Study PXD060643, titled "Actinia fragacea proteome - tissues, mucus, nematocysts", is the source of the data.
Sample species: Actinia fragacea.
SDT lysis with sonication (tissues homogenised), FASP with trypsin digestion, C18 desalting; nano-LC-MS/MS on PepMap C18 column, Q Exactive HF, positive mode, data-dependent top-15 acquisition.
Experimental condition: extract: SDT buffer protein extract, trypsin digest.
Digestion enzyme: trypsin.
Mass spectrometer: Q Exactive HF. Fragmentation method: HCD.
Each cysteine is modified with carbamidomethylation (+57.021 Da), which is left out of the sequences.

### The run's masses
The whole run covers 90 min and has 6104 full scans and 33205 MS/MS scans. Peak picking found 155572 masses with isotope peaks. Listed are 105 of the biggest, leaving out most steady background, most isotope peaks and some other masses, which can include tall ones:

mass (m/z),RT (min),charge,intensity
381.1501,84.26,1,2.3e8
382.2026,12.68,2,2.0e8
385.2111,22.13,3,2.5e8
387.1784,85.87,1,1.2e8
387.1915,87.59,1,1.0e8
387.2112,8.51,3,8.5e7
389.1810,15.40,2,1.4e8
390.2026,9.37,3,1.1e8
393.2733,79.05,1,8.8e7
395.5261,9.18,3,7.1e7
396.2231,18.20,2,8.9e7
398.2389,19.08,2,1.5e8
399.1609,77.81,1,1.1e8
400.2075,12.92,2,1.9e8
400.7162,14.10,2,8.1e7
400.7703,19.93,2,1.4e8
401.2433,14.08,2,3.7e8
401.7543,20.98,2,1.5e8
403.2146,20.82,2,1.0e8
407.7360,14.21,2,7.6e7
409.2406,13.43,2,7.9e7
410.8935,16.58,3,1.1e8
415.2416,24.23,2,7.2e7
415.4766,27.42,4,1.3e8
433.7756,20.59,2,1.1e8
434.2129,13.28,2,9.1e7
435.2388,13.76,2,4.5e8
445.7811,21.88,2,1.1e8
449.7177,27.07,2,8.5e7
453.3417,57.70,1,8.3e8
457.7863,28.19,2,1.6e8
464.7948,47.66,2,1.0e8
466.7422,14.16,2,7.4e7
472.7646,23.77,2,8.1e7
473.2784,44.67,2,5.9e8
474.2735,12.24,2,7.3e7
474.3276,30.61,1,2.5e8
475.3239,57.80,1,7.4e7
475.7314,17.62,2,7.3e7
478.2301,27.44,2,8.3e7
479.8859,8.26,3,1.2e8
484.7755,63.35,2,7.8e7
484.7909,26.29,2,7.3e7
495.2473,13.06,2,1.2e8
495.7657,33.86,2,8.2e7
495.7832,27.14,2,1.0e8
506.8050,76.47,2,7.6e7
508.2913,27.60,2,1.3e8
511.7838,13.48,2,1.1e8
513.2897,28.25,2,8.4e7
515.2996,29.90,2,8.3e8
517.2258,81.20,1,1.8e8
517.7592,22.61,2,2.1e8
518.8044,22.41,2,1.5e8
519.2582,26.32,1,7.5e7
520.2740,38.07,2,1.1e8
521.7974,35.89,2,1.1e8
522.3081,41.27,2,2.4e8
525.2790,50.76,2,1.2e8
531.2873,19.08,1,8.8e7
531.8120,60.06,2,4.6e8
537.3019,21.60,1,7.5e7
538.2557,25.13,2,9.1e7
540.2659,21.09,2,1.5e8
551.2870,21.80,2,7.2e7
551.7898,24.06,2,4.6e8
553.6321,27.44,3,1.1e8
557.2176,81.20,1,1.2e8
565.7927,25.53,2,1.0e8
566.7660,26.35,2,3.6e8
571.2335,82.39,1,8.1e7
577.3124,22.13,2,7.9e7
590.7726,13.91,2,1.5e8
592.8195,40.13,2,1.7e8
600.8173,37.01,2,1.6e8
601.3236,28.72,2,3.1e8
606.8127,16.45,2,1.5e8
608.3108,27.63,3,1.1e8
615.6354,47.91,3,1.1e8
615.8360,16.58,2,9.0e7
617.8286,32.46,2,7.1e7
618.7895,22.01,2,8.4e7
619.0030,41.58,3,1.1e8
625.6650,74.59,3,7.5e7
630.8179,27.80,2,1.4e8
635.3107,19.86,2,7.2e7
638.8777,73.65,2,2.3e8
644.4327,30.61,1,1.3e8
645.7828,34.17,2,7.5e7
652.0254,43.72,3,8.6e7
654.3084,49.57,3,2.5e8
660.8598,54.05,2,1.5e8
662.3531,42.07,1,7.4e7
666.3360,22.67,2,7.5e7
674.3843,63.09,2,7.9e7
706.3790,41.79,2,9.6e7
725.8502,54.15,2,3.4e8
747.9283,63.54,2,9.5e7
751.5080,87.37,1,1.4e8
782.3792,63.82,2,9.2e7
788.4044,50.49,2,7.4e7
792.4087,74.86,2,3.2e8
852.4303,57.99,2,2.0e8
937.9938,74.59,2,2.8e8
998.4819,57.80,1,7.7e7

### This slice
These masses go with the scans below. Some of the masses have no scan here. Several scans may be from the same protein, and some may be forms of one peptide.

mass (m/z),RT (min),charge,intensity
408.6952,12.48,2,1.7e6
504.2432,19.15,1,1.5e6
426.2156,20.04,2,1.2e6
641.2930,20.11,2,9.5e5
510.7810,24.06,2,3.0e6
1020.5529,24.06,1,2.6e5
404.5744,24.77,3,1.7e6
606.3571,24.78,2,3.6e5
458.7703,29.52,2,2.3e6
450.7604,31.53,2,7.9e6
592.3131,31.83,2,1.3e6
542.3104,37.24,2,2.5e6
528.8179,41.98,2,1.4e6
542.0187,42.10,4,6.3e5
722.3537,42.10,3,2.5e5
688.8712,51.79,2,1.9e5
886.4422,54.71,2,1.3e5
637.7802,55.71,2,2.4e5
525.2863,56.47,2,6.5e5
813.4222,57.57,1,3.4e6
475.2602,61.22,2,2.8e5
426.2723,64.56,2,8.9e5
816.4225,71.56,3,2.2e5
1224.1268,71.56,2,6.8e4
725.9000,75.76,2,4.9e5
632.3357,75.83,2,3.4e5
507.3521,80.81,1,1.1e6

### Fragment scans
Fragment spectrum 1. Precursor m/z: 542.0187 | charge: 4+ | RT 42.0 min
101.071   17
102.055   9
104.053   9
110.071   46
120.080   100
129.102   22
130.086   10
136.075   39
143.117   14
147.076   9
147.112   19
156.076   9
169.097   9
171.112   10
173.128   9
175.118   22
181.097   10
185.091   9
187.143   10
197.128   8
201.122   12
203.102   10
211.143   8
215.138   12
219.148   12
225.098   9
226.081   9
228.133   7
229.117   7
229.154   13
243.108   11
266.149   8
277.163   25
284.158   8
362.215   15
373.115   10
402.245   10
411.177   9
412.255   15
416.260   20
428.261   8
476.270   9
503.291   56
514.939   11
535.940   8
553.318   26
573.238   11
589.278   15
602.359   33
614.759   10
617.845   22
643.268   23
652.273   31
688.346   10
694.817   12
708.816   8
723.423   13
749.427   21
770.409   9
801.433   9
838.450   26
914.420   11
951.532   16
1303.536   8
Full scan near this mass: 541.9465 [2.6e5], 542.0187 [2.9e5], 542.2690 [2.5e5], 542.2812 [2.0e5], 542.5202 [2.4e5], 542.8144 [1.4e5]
Hits: {"GGIDHPHVGCDTGIFVTNIR": "90%"}
Assignments:
  110.071 H immonium
  120.080 F immonium
  175.118 y1+
  228.133 b3+
  402.245 y3+
  503.291 y4+
  573.238 b11++
  602.359 y5+
  614.759 b12-H2O++
  643.268 b13-H2O++
  652.273 b13++
  708.816 b14++
  749.427 y6+
  1303.536 b13+

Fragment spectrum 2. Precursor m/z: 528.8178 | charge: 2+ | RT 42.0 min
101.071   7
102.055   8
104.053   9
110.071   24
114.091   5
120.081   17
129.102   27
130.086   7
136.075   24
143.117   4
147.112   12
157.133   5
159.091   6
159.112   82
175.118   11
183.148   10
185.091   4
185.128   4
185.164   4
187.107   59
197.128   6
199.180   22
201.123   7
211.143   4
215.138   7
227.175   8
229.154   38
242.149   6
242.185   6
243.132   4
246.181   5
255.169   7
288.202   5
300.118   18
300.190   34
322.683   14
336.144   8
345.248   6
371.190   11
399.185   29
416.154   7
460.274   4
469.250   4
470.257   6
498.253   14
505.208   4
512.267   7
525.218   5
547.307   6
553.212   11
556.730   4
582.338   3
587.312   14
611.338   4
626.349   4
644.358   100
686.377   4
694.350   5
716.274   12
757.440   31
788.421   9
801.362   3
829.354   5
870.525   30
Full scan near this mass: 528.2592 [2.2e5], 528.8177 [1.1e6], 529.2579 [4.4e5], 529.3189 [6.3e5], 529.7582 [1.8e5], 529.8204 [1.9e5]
Hits: {"SVILPSDVVK": "99%"}
Assignments:
  129.102 y1-H2O+
  130.086 y1-NH3+
  147.112 y1+
  159.112 a2+
  183.148 internal-LP-CO
  185.091 internal-PS
  187.107 b2+
  199.180 internal-IL-CO
  211.143 internal-LP
  227.175 internal-IL
  229.154 y2-NH3+
  246.181 y2+
  300.118 internal-PSD
  300.190 b3+
  322.683 y6++
  345.248 y3+
  399.185 internal-PSDV
  460.274 y4+
  498.253 internal-PSDVV
  547.307 y5+
  626.349 y6-H2O+
  644.358 y6+
  757.440 y7+
  870.525 y8+

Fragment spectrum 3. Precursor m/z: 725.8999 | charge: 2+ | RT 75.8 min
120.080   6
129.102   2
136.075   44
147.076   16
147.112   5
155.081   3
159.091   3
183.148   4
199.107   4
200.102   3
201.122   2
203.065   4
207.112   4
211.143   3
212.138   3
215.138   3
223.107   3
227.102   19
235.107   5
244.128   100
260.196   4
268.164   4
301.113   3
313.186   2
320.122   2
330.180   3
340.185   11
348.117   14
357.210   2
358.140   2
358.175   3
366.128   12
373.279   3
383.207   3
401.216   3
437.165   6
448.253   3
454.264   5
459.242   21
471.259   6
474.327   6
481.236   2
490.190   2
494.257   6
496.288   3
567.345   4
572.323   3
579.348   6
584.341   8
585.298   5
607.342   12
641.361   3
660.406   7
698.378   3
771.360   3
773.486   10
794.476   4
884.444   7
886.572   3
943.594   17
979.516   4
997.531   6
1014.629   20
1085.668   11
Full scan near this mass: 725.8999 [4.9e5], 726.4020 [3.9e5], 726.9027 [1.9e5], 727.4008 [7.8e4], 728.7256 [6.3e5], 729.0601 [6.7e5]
Hits: {"DSYAAGILWTIIK": "99%"}
Assignments:
  129.102 y1-H2O+
  136.075 Y immonium
  147.112 y1+
  159.091 W immonium
  200.102 internal-AAG
  203.065 b2+
  260.196 y2+
  313.186 internal-AAGI
  348.117 b3-H2O+
  366.128 b3+
  373.279 y3+
  383.207 internal-LWT-H2O
  401.216 internal-LWT
  437.165 b4+
  474.327 y4+
  490.190 b5-H2O+
  660.406 y5+
  773.486 y6+
  886.572 y7+
  943.594 y8+
  1014.629 y9+
  1085.668 y10+

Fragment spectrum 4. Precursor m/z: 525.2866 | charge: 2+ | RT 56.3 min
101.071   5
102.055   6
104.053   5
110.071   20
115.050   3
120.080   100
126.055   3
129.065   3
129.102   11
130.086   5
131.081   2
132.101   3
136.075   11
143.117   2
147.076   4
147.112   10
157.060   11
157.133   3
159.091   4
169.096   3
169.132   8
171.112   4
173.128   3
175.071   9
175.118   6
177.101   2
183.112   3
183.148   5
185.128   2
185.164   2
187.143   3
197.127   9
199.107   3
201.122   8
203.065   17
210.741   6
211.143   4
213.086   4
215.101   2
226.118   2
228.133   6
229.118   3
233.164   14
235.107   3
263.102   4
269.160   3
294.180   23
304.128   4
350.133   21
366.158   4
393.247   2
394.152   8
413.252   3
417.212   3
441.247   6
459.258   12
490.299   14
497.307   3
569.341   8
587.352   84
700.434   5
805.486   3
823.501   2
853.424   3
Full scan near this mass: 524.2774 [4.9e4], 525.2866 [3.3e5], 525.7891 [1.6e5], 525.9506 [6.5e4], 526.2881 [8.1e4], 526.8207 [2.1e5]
Hits: {"SDFIPPVFK": "99%"}
Assignments:
  120.080 F immonium
  129.102 y1-H2O+
  130.086 y1-NH3+
  147.112 y1+
  169.132 internal-PV-CO
  175.071 a2+
  183.148 internal-IP-CO
  197.127 internal-PV
  203.065 b2+
  211.143 internal-IP
  235.107 internal-DF-CO
  263.102 internal-DF
  294.180 y2+
  350.133 b3+
  393.247 y3+
  441.247 internal-PPVF
  490.299 y4+
  587.352 y5+
  700.434 y6+

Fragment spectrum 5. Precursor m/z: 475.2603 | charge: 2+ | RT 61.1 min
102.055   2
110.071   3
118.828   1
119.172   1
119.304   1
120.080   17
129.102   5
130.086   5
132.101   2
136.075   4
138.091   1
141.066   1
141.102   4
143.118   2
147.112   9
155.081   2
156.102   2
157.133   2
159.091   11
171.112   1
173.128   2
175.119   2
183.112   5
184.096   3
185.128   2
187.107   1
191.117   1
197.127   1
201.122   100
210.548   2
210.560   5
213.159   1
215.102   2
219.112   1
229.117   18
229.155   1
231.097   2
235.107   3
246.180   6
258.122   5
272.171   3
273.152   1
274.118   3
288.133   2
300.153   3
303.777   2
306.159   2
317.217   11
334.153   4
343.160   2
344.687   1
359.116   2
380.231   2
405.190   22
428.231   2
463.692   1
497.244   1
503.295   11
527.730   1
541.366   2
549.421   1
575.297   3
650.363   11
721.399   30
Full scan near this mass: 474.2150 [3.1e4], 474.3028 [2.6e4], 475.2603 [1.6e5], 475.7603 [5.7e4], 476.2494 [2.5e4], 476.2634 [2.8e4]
Hits: {"DLAFWAVK": "99%"}
Assignments:
  120.080 F immonium
  129.102 y1-H2O+
  130.086 y1-NH3+
  143.118 internal-AV-CO
  147.112 y1+
  157.133 internal-LA-CO
  159.091 W immonium
  171.112 internal-AV
  185.128 internal-LA
  191.117 internal-AF-CO
  201.122 a2+
  219.112 internal-AF
  229.117 b2+
  229.155 y2-NH3+
  246.180 y2+
  258.122 internal-WA
  300.153 b3+
  306.159 internal-FW-CO
  317.217 y3+
  334.153 internal-FW
  405.190 internal-AFW
  503.295 y4+
  650.363 y5+
  721.399 y6+

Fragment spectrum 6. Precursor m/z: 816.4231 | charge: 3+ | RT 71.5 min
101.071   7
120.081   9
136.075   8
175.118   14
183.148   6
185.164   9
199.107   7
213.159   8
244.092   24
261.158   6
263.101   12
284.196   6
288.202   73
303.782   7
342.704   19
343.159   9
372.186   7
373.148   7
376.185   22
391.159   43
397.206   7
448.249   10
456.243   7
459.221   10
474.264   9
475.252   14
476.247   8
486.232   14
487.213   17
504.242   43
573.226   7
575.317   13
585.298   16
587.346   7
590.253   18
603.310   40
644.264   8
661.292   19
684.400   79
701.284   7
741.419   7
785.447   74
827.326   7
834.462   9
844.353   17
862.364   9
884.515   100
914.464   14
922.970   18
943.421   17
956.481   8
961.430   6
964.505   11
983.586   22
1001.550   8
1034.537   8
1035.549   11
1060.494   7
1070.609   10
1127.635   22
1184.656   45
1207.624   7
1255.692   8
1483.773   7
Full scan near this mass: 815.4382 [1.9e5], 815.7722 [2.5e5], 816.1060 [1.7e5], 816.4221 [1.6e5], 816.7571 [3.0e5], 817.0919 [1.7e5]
Hits: {"QDFLVPTYGGNAGGSVVTPIADIR": "99%"}
Assignments:
  101.071 a1+
  120.081 F immonium
  136.075 Y immonium
  175.118 y1+
  185.164 internal-LV-CO
  199.107 internal-PT
  213.159 internal-LV
  244.092 b2+
  261.158 internal-FL
  263.101 internal-DF
  288.202 y2+
  342.704 y6++
  373.148 b3-H2O+
  376.185 internal-DFL
  391.159 b3+
  397.206 internal-PIAD
  474.264 y4+
  475.252 internal-DFLV
  476.247 a4+
  486.232 b4-H2O+
  487.213 b4-NH3+
  504.242 b4+
  575.317 a5+
  585.298 b5-H2O+
  587.346 y5+
  590.253 internal-PTYGGN
  603.310 b5+
  684.400 y6+
  785.447 y7+
  884.515 y8+
  914.464 y19-NH3++
  922.970 y19++
  983.586 y9+
  1060.494 b10-H2O+
  1070.609 y10+
  1127.635 y11+
  1184.656 y12+
  1255.692 y13+
  1483.773 y16+

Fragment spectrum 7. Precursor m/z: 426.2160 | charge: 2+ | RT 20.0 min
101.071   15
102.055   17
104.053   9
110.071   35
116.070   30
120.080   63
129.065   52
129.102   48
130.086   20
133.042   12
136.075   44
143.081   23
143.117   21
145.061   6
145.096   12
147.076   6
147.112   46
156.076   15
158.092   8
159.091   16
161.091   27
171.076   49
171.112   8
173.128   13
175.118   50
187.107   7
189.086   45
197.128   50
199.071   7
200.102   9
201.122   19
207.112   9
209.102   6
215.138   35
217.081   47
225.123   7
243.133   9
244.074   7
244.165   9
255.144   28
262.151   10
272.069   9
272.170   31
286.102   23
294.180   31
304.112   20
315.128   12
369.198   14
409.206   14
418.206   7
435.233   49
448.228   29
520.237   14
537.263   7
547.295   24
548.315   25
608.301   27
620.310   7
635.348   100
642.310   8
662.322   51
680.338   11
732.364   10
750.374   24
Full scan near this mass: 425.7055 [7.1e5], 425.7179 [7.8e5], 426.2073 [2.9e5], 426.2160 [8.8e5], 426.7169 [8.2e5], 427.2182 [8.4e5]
Hits: {"TN(+0.98)SLYPR": "99%"}
Assignments:
  136.075 Y immonium
  158.092 y1-NH3+
  175.118 y1+
  189.086 a2+
  199.071 b2-H2O+
  217.081 b2+
  255.144 y2-NH3+
  272.170 y2+
  286.102 b3-H2O+
  304.112 b3+
  418.206 y3-NH3+
  435.233 y3+
  548.315 y4+
  635.348 y5+
  732.364 y6-H2O+
  750.374 y6+

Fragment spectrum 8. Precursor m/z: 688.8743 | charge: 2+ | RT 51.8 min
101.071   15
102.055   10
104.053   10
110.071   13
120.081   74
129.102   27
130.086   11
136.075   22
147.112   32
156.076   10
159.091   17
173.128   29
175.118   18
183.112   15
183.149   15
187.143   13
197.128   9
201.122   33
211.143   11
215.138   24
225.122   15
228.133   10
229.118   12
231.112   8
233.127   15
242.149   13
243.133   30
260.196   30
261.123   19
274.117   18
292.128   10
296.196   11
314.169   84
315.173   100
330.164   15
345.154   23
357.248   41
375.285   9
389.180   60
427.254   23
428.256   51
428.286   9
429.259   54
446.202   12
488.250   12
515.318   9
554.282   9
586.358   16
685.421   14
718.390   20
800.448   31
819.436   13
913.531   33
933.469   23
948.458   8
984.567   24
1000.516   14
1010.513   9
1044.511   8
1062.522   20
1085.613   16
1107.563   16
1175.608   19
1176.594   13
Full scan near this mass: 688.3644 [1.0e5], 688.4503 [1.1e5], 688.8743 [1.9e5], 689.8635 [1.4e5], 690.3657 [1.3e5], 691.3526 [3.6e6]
Hits: {"GSFTALN(+0.98)VASAPIK": "99%"}
Assignments:
  120.081 F immonium
  129.102 y1-H2O+
  130.086 y1-NH3+
  147.112 y1+
  260.196 y2+
  274.117 b3-H2O+
  292.128 b3+
  357.248 y3+
  428.286 y4+
  446.202 b5-H2O+
  515.318 y5+
  586.358 y6+
  685.421 y7+
  800.448 y8+
  913.531 y9+
  984.567 y10+
  1085.613 y11+

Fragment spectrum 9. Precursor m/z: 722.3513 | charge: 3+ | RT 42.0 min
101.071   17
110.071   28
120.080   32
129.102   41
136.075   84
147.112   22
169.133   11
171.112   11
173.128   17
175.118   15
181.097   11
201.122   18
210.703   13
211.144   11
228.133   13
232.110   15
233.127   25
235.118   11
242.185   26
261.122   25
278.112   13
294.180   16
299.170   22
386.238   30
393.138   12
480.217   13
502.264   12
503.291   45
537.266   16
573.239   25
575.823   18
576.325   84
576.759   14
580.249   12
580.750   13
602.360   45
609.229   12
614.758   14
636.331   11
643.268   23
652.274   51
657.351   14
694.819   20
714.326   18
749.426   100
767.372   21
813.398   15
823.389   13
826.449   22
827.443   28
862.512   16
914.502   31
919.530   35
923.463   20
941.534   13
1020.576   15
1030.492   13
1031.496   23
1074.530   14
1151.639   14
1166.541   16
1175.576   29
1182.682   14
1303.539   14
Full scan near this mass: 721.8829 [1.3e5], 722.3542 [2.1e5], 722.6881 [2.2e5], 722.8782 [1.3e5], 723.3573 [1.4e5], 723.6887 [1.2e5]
The same neutral mass as scan 1, in a different charge state and at about the same time. The peaks in common include scan 1's b3+, b11++, b13+, b13++, y1+, y4+, y5+ and y6+.
Hits: {"GGIDHPHVGCDTGIFVTNIR": "90%"}
Assignments:
  110.071 H immonium
  120.080 F immonium
  175.118 y1+
  228.133 b3+
  480.217 b5+
  503.291 y4+
  573.239 b11++
  602.360 y5+
  614.758 b12-H2O++
  643.268 b13-H2O++
  652.274 b13++
  714.326 b7+
  749.426 y6+
  813.398 b8+
  862.512 y7+
  919.530 y8+
  1020.576 y9+
  1303.539 b13+

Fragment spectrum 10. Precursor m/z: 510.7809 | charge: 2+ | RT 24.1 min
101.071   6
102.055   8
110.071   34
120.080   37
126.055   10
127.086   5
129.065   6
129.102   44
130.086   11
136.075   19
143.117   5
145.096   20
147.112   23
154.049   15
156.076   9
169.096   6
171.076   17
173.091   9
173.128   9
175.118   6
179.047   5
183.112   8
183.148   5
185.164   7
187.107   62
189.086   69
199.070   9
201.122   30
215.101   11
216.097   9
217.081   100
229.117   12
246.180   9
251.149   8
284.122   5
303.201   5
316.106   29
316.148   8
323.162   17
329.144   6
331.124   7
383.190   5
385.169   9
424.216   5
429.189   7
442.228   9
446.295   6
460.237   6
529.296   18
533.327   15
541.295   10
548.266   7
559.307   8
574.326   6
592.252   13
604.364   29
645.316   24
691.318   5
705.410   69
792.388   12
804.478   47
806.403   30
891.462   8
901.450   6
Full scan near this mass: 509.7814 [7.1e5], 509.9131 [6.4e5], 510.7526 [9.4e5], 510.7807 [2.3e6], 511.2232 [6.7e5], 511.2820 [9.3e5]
Hits: {"SEVTASSLVK": "99%"}
Assignments:
  102.055 E immonium
  129.102 y1-H2O+
  130.086 y1-NH3+
  147.112 y1+
  189.086 a2+
  199.070 b2-H2O+
  217.081 b2+
  246.180 y2+
  316.148 b3+
  446.295 y4+
  533.327 y5+
  604.364 y6+
  705.410 y7+
  804.478 y8+

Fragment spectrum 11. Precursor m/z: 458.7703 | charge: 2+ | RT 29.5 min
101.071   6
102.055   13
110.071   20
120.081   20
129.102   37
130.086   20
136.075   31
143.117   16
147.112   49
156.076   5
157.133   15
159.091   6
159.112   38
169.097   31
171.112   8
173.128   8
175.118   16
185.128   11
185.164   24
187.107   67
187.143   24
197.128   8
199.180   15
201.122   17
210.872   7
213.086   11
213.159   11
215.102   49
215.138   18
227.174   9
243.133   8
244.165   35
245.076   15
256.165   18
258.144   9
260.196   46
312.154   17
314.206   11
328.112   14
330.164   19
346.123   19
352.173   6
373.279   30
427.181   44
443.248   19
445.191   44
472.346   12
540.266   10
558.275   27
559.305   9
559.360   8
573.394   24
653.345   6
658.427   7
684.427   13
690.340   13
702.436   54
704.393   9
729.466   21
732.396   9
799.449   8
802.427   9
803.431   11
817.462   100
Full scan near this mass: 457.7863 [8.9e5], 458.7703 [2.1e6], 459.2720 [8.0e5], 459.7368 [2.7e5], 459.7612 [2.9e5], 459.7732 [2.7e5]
Hits: {"VDETVIIK": "99%"}
Assignments:
  102.055 E immonium
  129.102 y1-H2O+
  130.086 y1-NH3+
  147.112 y1+
  173.128 internal-TV-CO
  185.164 internal-VI-CO
  187.107 a2+
  199.180 internal-II-CO
  201.122 internal-TV
  213.159 internal-VI
  215.102 b2+
  227.174 internal-II
  245.076 internal-DE
  260.196 y2+
  312.154 internal-ETV-H2O
  314.206 internal-TVI
  328.112 internal-DET-H2O
  330.164 internal-ETV
  346.123 internal-DET
  373.279 y3+
  427.181 b4-H2O+
  443.248 internal-ETVI
  445.191 b4+
  472.346 y4+
  573.394 y5+
  684.427 y6-H2O+
  702.436 y6+
  799.449 y7-H2O+
  817.462 y7+

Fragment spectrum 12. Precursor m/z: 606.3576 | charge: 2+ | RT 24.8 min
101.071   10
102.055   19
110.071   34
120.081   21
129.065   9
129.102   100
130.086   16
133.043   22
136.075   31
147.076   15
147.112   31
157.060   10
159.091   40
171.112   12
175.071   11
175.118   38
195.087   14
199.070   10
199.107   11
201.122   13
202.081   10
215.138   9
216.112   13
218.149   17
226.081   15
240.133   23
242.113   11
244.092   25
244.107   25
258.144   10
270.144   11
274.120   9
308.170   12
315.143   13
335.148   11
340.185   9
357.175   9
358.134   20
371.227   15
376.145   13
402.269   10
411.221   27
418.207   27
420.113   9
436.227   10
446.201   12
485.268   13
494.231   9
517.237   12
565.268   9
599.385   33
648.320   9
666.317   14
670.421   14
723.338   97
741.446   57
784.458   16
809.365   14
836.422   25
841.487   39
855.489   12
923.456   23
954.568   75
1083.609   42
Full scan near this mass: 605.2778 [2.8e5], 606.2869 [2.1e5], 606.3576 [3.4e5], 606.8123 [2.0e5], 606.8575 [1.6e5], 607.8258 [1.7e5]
Hits: {"KELGNAPLTIR": "99%"}
Assignments:
  102.055 E immonium
  175.118 y1+
  240.133 b2-H2O+
  258.144 b2+
  371.227 b3+
  411.221 b4-NH3+
  599.385 y5+
  670.421 y6+
  784.458 y7+
  841.487 y8+
  954.568 y9+
  1083.609 y10+

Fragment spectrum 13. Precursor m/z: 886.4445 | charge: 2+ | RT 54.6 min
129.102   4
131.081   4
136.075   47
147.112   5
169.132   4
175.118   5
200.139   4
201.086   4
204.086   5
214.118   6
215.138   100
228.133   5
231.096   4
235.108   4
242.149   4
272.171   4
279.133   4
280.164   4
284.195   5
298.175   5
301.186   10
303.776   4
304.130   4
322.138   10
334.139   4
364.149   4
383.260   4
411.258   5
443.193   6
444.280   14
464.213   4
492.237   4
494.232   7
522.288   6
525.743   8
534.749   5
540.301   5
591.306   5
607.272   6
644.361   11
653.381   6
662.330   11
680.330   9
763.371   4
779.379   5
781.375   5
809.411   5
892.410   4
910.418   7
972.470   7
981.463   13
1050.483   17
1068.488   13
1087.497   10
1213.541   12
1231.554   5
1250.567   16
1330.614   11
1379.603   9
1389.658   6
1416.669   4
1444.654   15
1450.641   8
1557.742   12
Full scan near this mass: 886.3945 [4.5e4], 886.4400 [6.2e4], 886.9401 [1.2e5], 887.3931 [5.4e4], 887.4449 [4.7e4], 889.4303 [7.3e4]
Hits: not identified

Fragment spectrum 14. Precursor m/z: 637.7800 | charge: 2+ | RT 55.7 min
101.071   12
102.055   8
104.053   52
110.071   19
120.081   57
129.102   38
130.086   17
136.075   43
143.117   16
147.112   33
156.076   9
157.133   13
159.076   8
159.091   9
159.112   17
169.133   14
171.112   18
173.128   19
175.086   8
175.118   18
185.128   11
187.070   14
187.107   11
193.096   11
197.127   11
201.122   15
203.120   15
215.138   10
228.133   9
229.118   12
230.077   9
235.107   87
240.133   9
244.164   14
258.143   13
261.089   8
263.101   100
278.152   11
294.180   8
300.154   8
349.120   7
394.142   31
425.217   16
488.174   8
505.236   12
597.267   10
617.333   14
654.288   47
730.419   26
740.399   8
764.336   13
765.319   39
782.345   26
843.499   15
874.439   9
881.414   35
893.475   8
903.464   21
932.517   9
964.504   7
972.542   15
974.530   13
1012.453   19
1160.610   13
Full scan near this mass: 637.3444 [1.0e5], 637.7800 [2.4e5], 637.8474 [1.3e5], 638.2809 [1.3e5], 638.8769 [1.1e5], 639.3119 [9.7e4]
Hits: {"DFMVQGGDFMK": "99%"}
Assignments:
  101.071 Q immonium
  104.053 M immonium
  120.081 F immonium
  129.102 y1-H2O+
  130.086 y1-NH3+
  147.112 y1+
  228.133 internal-VQ
  230.077 internal-GGD
  235.107 a2+
  263.101 b2+
  278.152 y2+
  394.142 b3+
  425.217 y3+
  597.267 y5+
  654.288 y6+
  764.336 y7-H2O+
  765.319 y7-NH3+
  782.345 y7+
  881.414 y8+
  1012.453 y9+

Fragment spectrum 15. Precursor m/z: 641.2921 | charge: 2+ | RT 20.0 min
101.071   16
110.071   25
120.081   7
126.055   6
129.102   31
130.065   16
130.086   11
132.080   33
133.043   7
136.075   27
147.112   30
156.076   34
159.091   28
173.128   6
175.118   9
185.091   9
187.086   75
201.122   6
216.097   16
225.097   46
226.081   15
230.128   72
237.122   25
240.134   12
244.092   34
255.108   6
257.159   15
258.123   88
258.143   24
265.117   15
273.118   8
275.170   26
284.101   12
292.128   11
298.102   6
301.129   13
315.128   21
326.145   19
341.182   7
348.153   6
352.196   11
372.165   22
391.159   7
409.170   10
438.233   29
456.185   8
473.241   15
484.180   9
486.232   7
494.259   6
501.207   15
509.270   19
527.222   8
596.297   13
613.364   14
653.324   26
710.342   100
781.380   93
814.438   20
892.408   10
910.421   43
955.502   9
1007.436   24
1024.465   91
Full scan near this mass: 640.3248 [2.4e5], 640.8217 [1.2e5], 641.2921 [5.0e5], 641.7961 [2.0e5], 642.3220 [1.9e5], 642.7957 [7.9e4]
Hits: {"AWNEAGGSAYQK": "99%"}
Assignments:
  101.071 Q immonium
  129.102 y1-H2O+
  130.086 y1-NH3+
  136.075 Y immonium
  147.112 y1+
  159.091 W immonium
  216.097 internal-GSA
  226.081 internal-NE-H2O
  230.128 a2+
  244.092 internal-NE
  257.159 y2-H2O+
  258.123 b2+
  258.143 y2-NH3+
  273.118 internal-AGGS
  275.170 y2+
  292.128 internal-YQ
  301.129 internal-WN
  315.128 internal-NEA
  372.165 b3+
  438.233 y3+
  484.180 b4-NH3+
  501.207 b4+
  509.270 y4+
  596.297 y5+
  653.324 y6+
  710.342 y7+
  781.380 y8+
  892.408 y9-H2O+
  910.421 y9+
  1024.465 y10+

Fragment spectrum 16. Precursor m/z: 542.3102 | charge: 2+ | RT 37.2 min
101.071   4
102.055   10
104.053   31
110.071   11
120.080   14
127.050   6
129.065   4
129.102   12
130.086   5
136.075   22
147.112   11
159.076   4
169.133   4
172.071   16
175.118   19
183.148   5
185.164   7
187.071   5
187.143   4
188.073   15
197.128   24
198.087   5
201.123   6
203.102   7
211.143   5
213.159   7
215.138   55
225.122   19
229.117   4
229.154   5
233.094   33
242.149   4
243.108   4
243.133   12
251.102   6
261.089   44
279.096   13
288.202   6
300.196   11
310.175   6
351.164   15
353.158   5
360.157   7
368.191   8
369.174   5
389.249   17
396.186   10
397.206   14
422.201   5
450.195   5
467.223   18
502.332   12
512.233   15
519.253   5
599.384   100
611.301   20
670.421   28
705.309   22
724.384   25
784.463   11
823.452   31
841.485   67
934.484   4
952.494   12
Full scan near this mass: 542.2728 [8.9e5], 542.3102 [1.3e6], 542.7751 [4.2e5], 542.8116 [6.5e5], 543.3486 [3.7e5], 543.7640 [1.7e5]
Relative to scan 12, the neutral mass is about 128.09 Da lighter. Shared peaks include that scan's y1+, y5+, y6+, y7+ and y8+. Shifted by that mass: scan 12's b3+ to 243.133 (b2+ here).
Hits: {"ELGNAPLTIR": "99%"}
Assignments:
  102.055 a1+
  172.071 internal-GN
  175.118 y1+
  183.148 internal-PL-CO
  211.143 internal-PL
  215.138 a2+
  225.122 b2-H2O+
  243.108 internal-GNA
  243.133 b2+
  288.202 y2+
  300.196 y5++
  389.249 y3+
  396.186 b4-H2O+
  467.223 b5-H2O+
  502.332 y4+
  599.384 y5+
  670.421 y6+
  784.463 y7+
  841.485 y8+
Likely co-fragmented peptide: MEVLVDSYK/2 at m/z 542.27, with y1+ 147.112, b2+ 261.089, y2+ 310.175, b3+ 360.157, y3+ 397.206, y4+ 512.233, y5+ 611.301, y6+ 724.384, y7+ 823.452, y8+ 952.494

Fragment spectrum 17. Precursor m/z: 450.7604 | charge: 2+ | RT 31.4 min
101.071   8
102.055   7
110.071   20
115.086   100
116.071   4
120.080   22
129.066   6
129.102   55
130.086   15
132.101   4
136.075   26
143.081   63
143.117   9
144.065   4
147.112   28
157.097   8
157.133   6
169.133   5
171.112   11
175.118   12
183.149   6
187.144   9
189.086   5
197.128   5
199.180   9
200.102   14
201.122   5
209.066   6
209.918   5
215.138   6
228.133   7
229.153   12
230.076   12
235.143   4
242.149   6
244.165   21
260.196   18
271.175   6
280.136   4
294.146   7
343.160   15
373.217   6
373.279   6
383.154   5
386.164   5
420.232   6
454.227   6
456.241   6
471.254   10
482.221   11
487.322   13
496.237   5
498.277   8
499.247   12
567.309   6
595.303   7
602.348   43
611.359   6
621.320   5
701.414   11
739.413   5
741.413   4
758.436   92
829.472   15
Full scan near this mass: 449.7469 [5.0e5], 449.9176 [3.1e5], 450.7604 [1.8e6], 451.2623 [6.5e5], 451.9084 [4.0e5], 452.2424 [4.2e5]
Hits: {"AAGVDNLLK": "99%"}
Assignments:
  101.071 internal-AG-CO
  115.086 a2+
  129.066 internal-AG
  129.102 y1-H2O+
  130.086 y1-NH3+
  143.081 b2+
  147.112 y1+
  157.097 internal-GV
  200.102 b3+
  228.133 internal-NL
  230.076 internal-DN
  244.165 y4++
  260.196 y2+
  343.160 internal-DNL
  373.279 y3+
  386.164 internal-GVDN
  456.241 internal-DNLL
  487.322 y4+
  602.348 y5+
  701.414 y6+
  741.413 y7-NH3+
  758.436 y7+
  829.472 y8+

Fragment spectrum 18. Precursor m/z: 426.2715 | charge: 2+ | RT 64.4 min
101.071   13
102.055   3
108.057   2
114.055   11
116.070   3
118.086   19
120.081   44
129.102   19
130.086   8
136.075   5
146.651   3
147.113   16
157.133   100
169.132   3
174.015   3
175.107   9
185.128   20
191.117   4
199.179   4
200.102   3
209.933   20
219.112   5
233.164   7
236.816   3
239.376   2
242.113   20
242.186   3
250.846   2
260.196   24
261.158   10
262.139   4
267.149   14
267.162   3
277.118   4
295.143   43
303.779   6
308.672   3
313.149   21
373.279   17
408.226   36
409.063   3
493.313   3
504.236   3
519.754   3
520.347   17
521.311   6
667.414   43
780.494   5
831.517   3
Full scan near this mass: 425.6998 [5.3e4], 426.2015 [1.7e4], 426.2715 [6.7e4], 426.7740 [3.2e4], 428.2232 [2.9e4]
Hits: {"ALFFLIK": "99%"}
Assignments:
  120.081 F immonium
  129.102 y1-H2O+
  130.086 y1-NH3+
  147.113 y1+
  157.133 a2+
  185.128 b2+
  233.164 internal-LF-CO
  242.186 y2-H2O+
  260.196 y2+
  261.158 internal-LF
  267.149 internal-FF-CO
  295.143 internal-FF
  373.279 y3+
  408.226 internal-LFF
  520.347 y4+
  521.311 internal-LFFL
  667.414 y5+
  780.494 y6+

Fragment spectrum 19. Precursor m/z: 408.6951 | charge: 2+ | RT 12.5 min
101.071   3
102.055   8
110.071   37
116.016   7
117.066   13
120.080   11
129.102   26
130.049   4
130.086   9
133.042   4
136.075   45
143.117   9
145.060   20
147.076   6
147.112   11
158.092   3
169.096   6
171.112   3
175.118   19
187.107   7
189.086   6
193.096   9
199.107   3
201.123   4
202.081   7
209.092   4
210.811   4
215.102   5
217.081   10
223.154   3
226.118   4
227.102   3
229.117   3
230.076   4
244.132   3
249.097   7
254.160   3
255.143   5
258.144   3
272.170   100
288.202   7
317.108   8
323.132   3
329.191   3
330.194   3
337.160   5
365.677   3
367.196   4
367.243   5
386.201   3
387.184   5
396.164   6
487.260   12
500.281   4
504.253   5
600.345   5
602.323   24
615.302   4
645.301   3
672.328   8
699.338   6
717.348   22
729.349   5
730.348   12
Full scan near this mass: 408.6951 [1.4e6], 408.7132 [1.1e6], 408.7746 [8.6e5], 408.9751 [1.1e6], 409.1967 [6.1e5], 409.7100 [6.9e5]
Hits: {"SGGDLDPR": "99%"}
Assignments:
  117.066 a2+
  145.060 b2+
  158.092 y1-NH3+
  175.118 y1+
  202.081 b3+
  230.076 internal-GGD
  254.160 y2-H2O+
  255.143 y2-NH3+
  272.170 y2+
  317.108 b4+
  500.281 y4+
  615.302 y5+
  672.328 y6+
  729.349 y7+

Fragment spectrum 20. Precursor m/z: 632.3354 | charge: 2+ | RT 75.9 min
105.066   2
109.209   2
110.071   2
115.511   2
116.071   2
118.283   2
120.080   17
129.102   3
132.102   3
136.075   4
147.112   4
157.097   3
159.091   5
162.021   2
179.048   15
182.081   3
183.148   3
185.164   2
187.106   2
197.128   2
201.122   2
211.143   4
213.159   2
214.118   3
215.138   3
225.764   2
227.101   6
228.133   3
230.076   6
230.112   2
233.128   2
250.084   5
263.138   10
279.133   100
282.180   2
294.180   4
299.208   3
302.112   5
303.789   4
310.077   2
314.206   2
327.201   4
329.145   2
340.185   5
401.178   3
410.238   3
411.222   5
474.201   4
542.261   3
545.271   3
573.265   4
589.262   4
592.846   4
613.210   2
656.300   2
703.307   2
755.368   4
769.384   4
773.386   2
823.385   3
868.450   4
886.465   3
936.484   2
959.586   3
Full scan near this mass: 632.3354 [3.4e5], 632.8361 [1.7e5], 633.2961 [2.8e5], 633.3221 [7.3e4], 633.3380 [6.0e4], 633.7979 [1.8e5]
Hits: {"VGGIMDVTLVPY": "99%"}
Assignments:
  129.102 a2+
  136.075 Y immonium
  157.097 b2+
  182.081 y1+
  185.164 internal-LV-CO
  197.128 internal-VP
  201.122 internal-VT
  213.159 internal-LV
  214.118 b3+
  215.138 internal-TL
  228.133 internal-GGI
  279.133 y2+
  299.208 a4+
  314.206 internal-VTL
  327.201 b4+
  545.271 a6+
  573.265 b6+
  755.368 b8-H2O+
  773.386 b8+
  868.450 b9-H2O+
  886.465 b9+

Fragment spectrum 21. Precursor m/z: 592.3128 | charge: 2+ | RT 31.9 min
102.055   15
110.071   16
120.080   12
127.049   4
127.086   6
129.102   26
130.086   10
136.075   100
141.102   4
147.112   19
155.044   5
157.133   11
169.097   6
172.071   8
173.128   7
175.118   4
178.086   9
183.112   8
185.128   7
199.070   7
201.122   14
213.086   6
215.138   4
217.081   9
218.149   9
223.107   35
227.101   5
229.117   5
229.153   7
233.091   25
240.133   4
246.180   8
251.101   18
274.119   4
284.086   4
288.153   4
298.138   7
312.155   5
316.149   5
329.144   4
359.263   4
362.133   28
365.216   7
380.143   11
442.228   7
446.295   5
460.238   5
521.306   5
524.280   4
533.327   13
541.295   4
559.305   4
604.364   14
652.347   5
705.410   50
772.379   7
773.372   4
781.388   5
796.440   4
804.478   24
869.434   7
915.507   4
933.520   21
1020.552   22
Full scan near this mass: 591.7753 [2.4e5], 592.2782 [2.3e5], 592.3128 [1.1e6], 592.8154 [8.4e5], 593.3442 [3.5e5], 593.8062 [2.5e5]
Against scan 10, this peptide measures about 163.06 Da heavier. The peaks in common include that scan's y1+, y2+, y4+, y5+, y6+, y7+ and y8+. Moved by the same mass: scan 10's b2+ to 380.143 (b3+ here).
Hits: {"YSEVTASSLVK": "99%"}
Assignments:
  102.055 E immonium
  129.102 y1-H2O+
  130.086 y1-NH3+
  136.075 Y immonium
  147.112 y1+
  173.128 internal-VT-CO
  183.112 internal-VT-H2O
  199.070 internal-SE-H2O
  201.122 internal-VT
  217.081 internal-SE
  223.107 a2+
  229.117 internal-EV
  229.153 y2-NH3+
  233.091 b2-H2O+
  246.180 y2+
  251.101 b2+
  288.153 internal-SSL
  298.138 internal-SEV-H2O
  316.149 internal-SEV
  359.263 y3+
  362.133 b3-H2O+
  380.143 b3+
  446.295 y4+
  533.327 y5+
  604.364 y6+
  705.410 y7+
  804.478 y8+
  915.507 y9-H2O+
  933.520 y9+
  1020.552 y10+

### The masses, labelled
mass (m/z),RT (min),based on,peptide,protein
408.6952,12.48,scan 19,SGGDLDPR,Uncharacterized protein LOC116307005 (A0A6P8J4T9)
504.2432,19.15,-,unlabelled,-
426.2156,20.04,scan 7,TN(+0.98)SLYPR,Gamma-interferon-inducible lysosomal thiol reductase-like (A0A6P8IA42)
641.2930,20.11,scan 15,AWNEAGGSAYQK,Uncharacterized protein LOC116300735 (A0A6P8IFK0)
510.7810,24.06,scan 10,SEVTASSLVK,Alpha-adducin-like (A0A6P8HWJ8)
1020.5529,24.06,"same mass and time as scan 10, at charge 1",SEVTASSLVK,Alpha-adducin-like (A0A6P8HWJ8)
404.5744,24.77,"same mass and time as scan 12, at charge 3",KELGNAPLTIR,GPI-anchored protein pfl2 (A0A6P8H562)
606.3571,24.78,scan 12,KELGNAPLTIR,GPI-anchored protein pfl2 (A0A6P8H562)
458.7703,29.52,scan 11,VDETVIIK,Alpha-adducin-like (A0A6P8HWJ8)
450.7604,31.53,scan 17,AAGVDNLLK,Alpha-adducin-like (A0A6P8HWJ8)
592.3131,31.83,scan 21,YSEVTASSLVK,Alpha-adducin-like (A0A6P8HWJ8)
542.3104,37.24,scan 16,ELGNAPLTIR,GPI-anchored protein pfl2 (A0A6P8H562)
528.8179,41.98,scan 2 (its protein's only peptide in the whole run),SVILPSDVVK,Uncharacterized protein LOC116305922 (A0A6P8IX98) (rests on one peptide)
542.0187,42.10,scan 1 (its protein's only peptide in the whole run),GGIDHPHVGCDTGIFVTNIR,Disks large homolog 1-like (A0A6P8I6L3) (rests on one peptide)
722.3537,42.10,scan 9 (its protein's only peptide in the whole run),GGIDHPHVGCDTGIFVTNIR,Disks large homolog 1-like (A0A6P8I6L3) (rests on one peptide)
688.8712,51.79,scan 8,GSFTALN(+0.98)VASAPIK,Uncharacterized protein LOC116307005 (A0A6P8J4T9)
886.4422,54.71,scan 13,unlabelled,-
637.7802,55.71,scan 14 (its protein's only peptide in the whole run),DFMVQGGDFMK,Peptidyl-prolyl cis-trans isomerase (A0A6P8HFX2) (rests on one peptide)
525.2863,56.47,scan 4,SDFIPPVFK,WASH complex subunit 5-like (A0A6P8HA80)
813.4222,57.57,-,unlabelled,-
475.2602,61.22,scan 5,DLAFWAVK,Alpha-adducin-like (A0A6P8HWJ8)
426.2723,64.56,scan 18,ALFFLIK,Uncharacterized protein LOC116300735 (A0A6P8IFK0)
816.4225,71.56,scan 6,QDFLVPTYGGNAGGSVVTPIADIR,Alpha-adducin-like (A0A6P8HWJ8)
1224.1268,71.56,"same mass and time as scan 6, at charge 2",QDFLVPTYGGNAGGSVVTPIADIR,Alpha-adducin-like (A0A6P8HWJ8)
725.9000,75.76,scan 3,DSYAAGILWTIIK,Uncharacterized protein LOC116300735 (A0A6P8IFK0)
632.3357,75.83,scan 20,VGGIMDVTLVPY,Gamma-interferon-inducible lysosomal thiol reductase-like (A0A6P8IA42)
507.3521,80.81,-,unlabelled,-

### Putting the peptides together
- Scans 3, 15 and 18: 3 peptides of Uncharacterized protein LOC116300735 (LOC116300735, A0A6P8IFK0, Actinia tenebrosa). These scans cover residues 189-200 and 203-222 of its 284 residues.
- Scans 5, 6, 10, 11, 17 and 21: 6 peptides of Alpha-adducin-like (LOC116296815, A0A6P8HWJ8, Actinia tenebrosa). These scans cover residues 81-104, 162-172, 289-296, 306-314 and 441-448 of its 629 residues.
- Scans 7 and 20: 2 peptides of Gamma-interferon-inducible lysosomal thiol reductase-like (LOC116299510, A0A6P8IA42, Actinia tenebrosa). These scans cover residues 55-66 and 161-167 of its 223 residues.
- Scans 8 and 19: 2 peptides of Uncharacterized protein LOC116307005 (LOC116307005, A0A6P8J4T9, Actinia tenebrosa). These scans cover residues 6513-6526 and 7465-7472 of its 7743 residues.
- Scans 12 and 16: 2 peptides of GPI-anchored protein pfl2 (LOC116288024, A0A6P8H562, Actinia tenebrosa). These scans cover residues 238-248 of its 349 residues.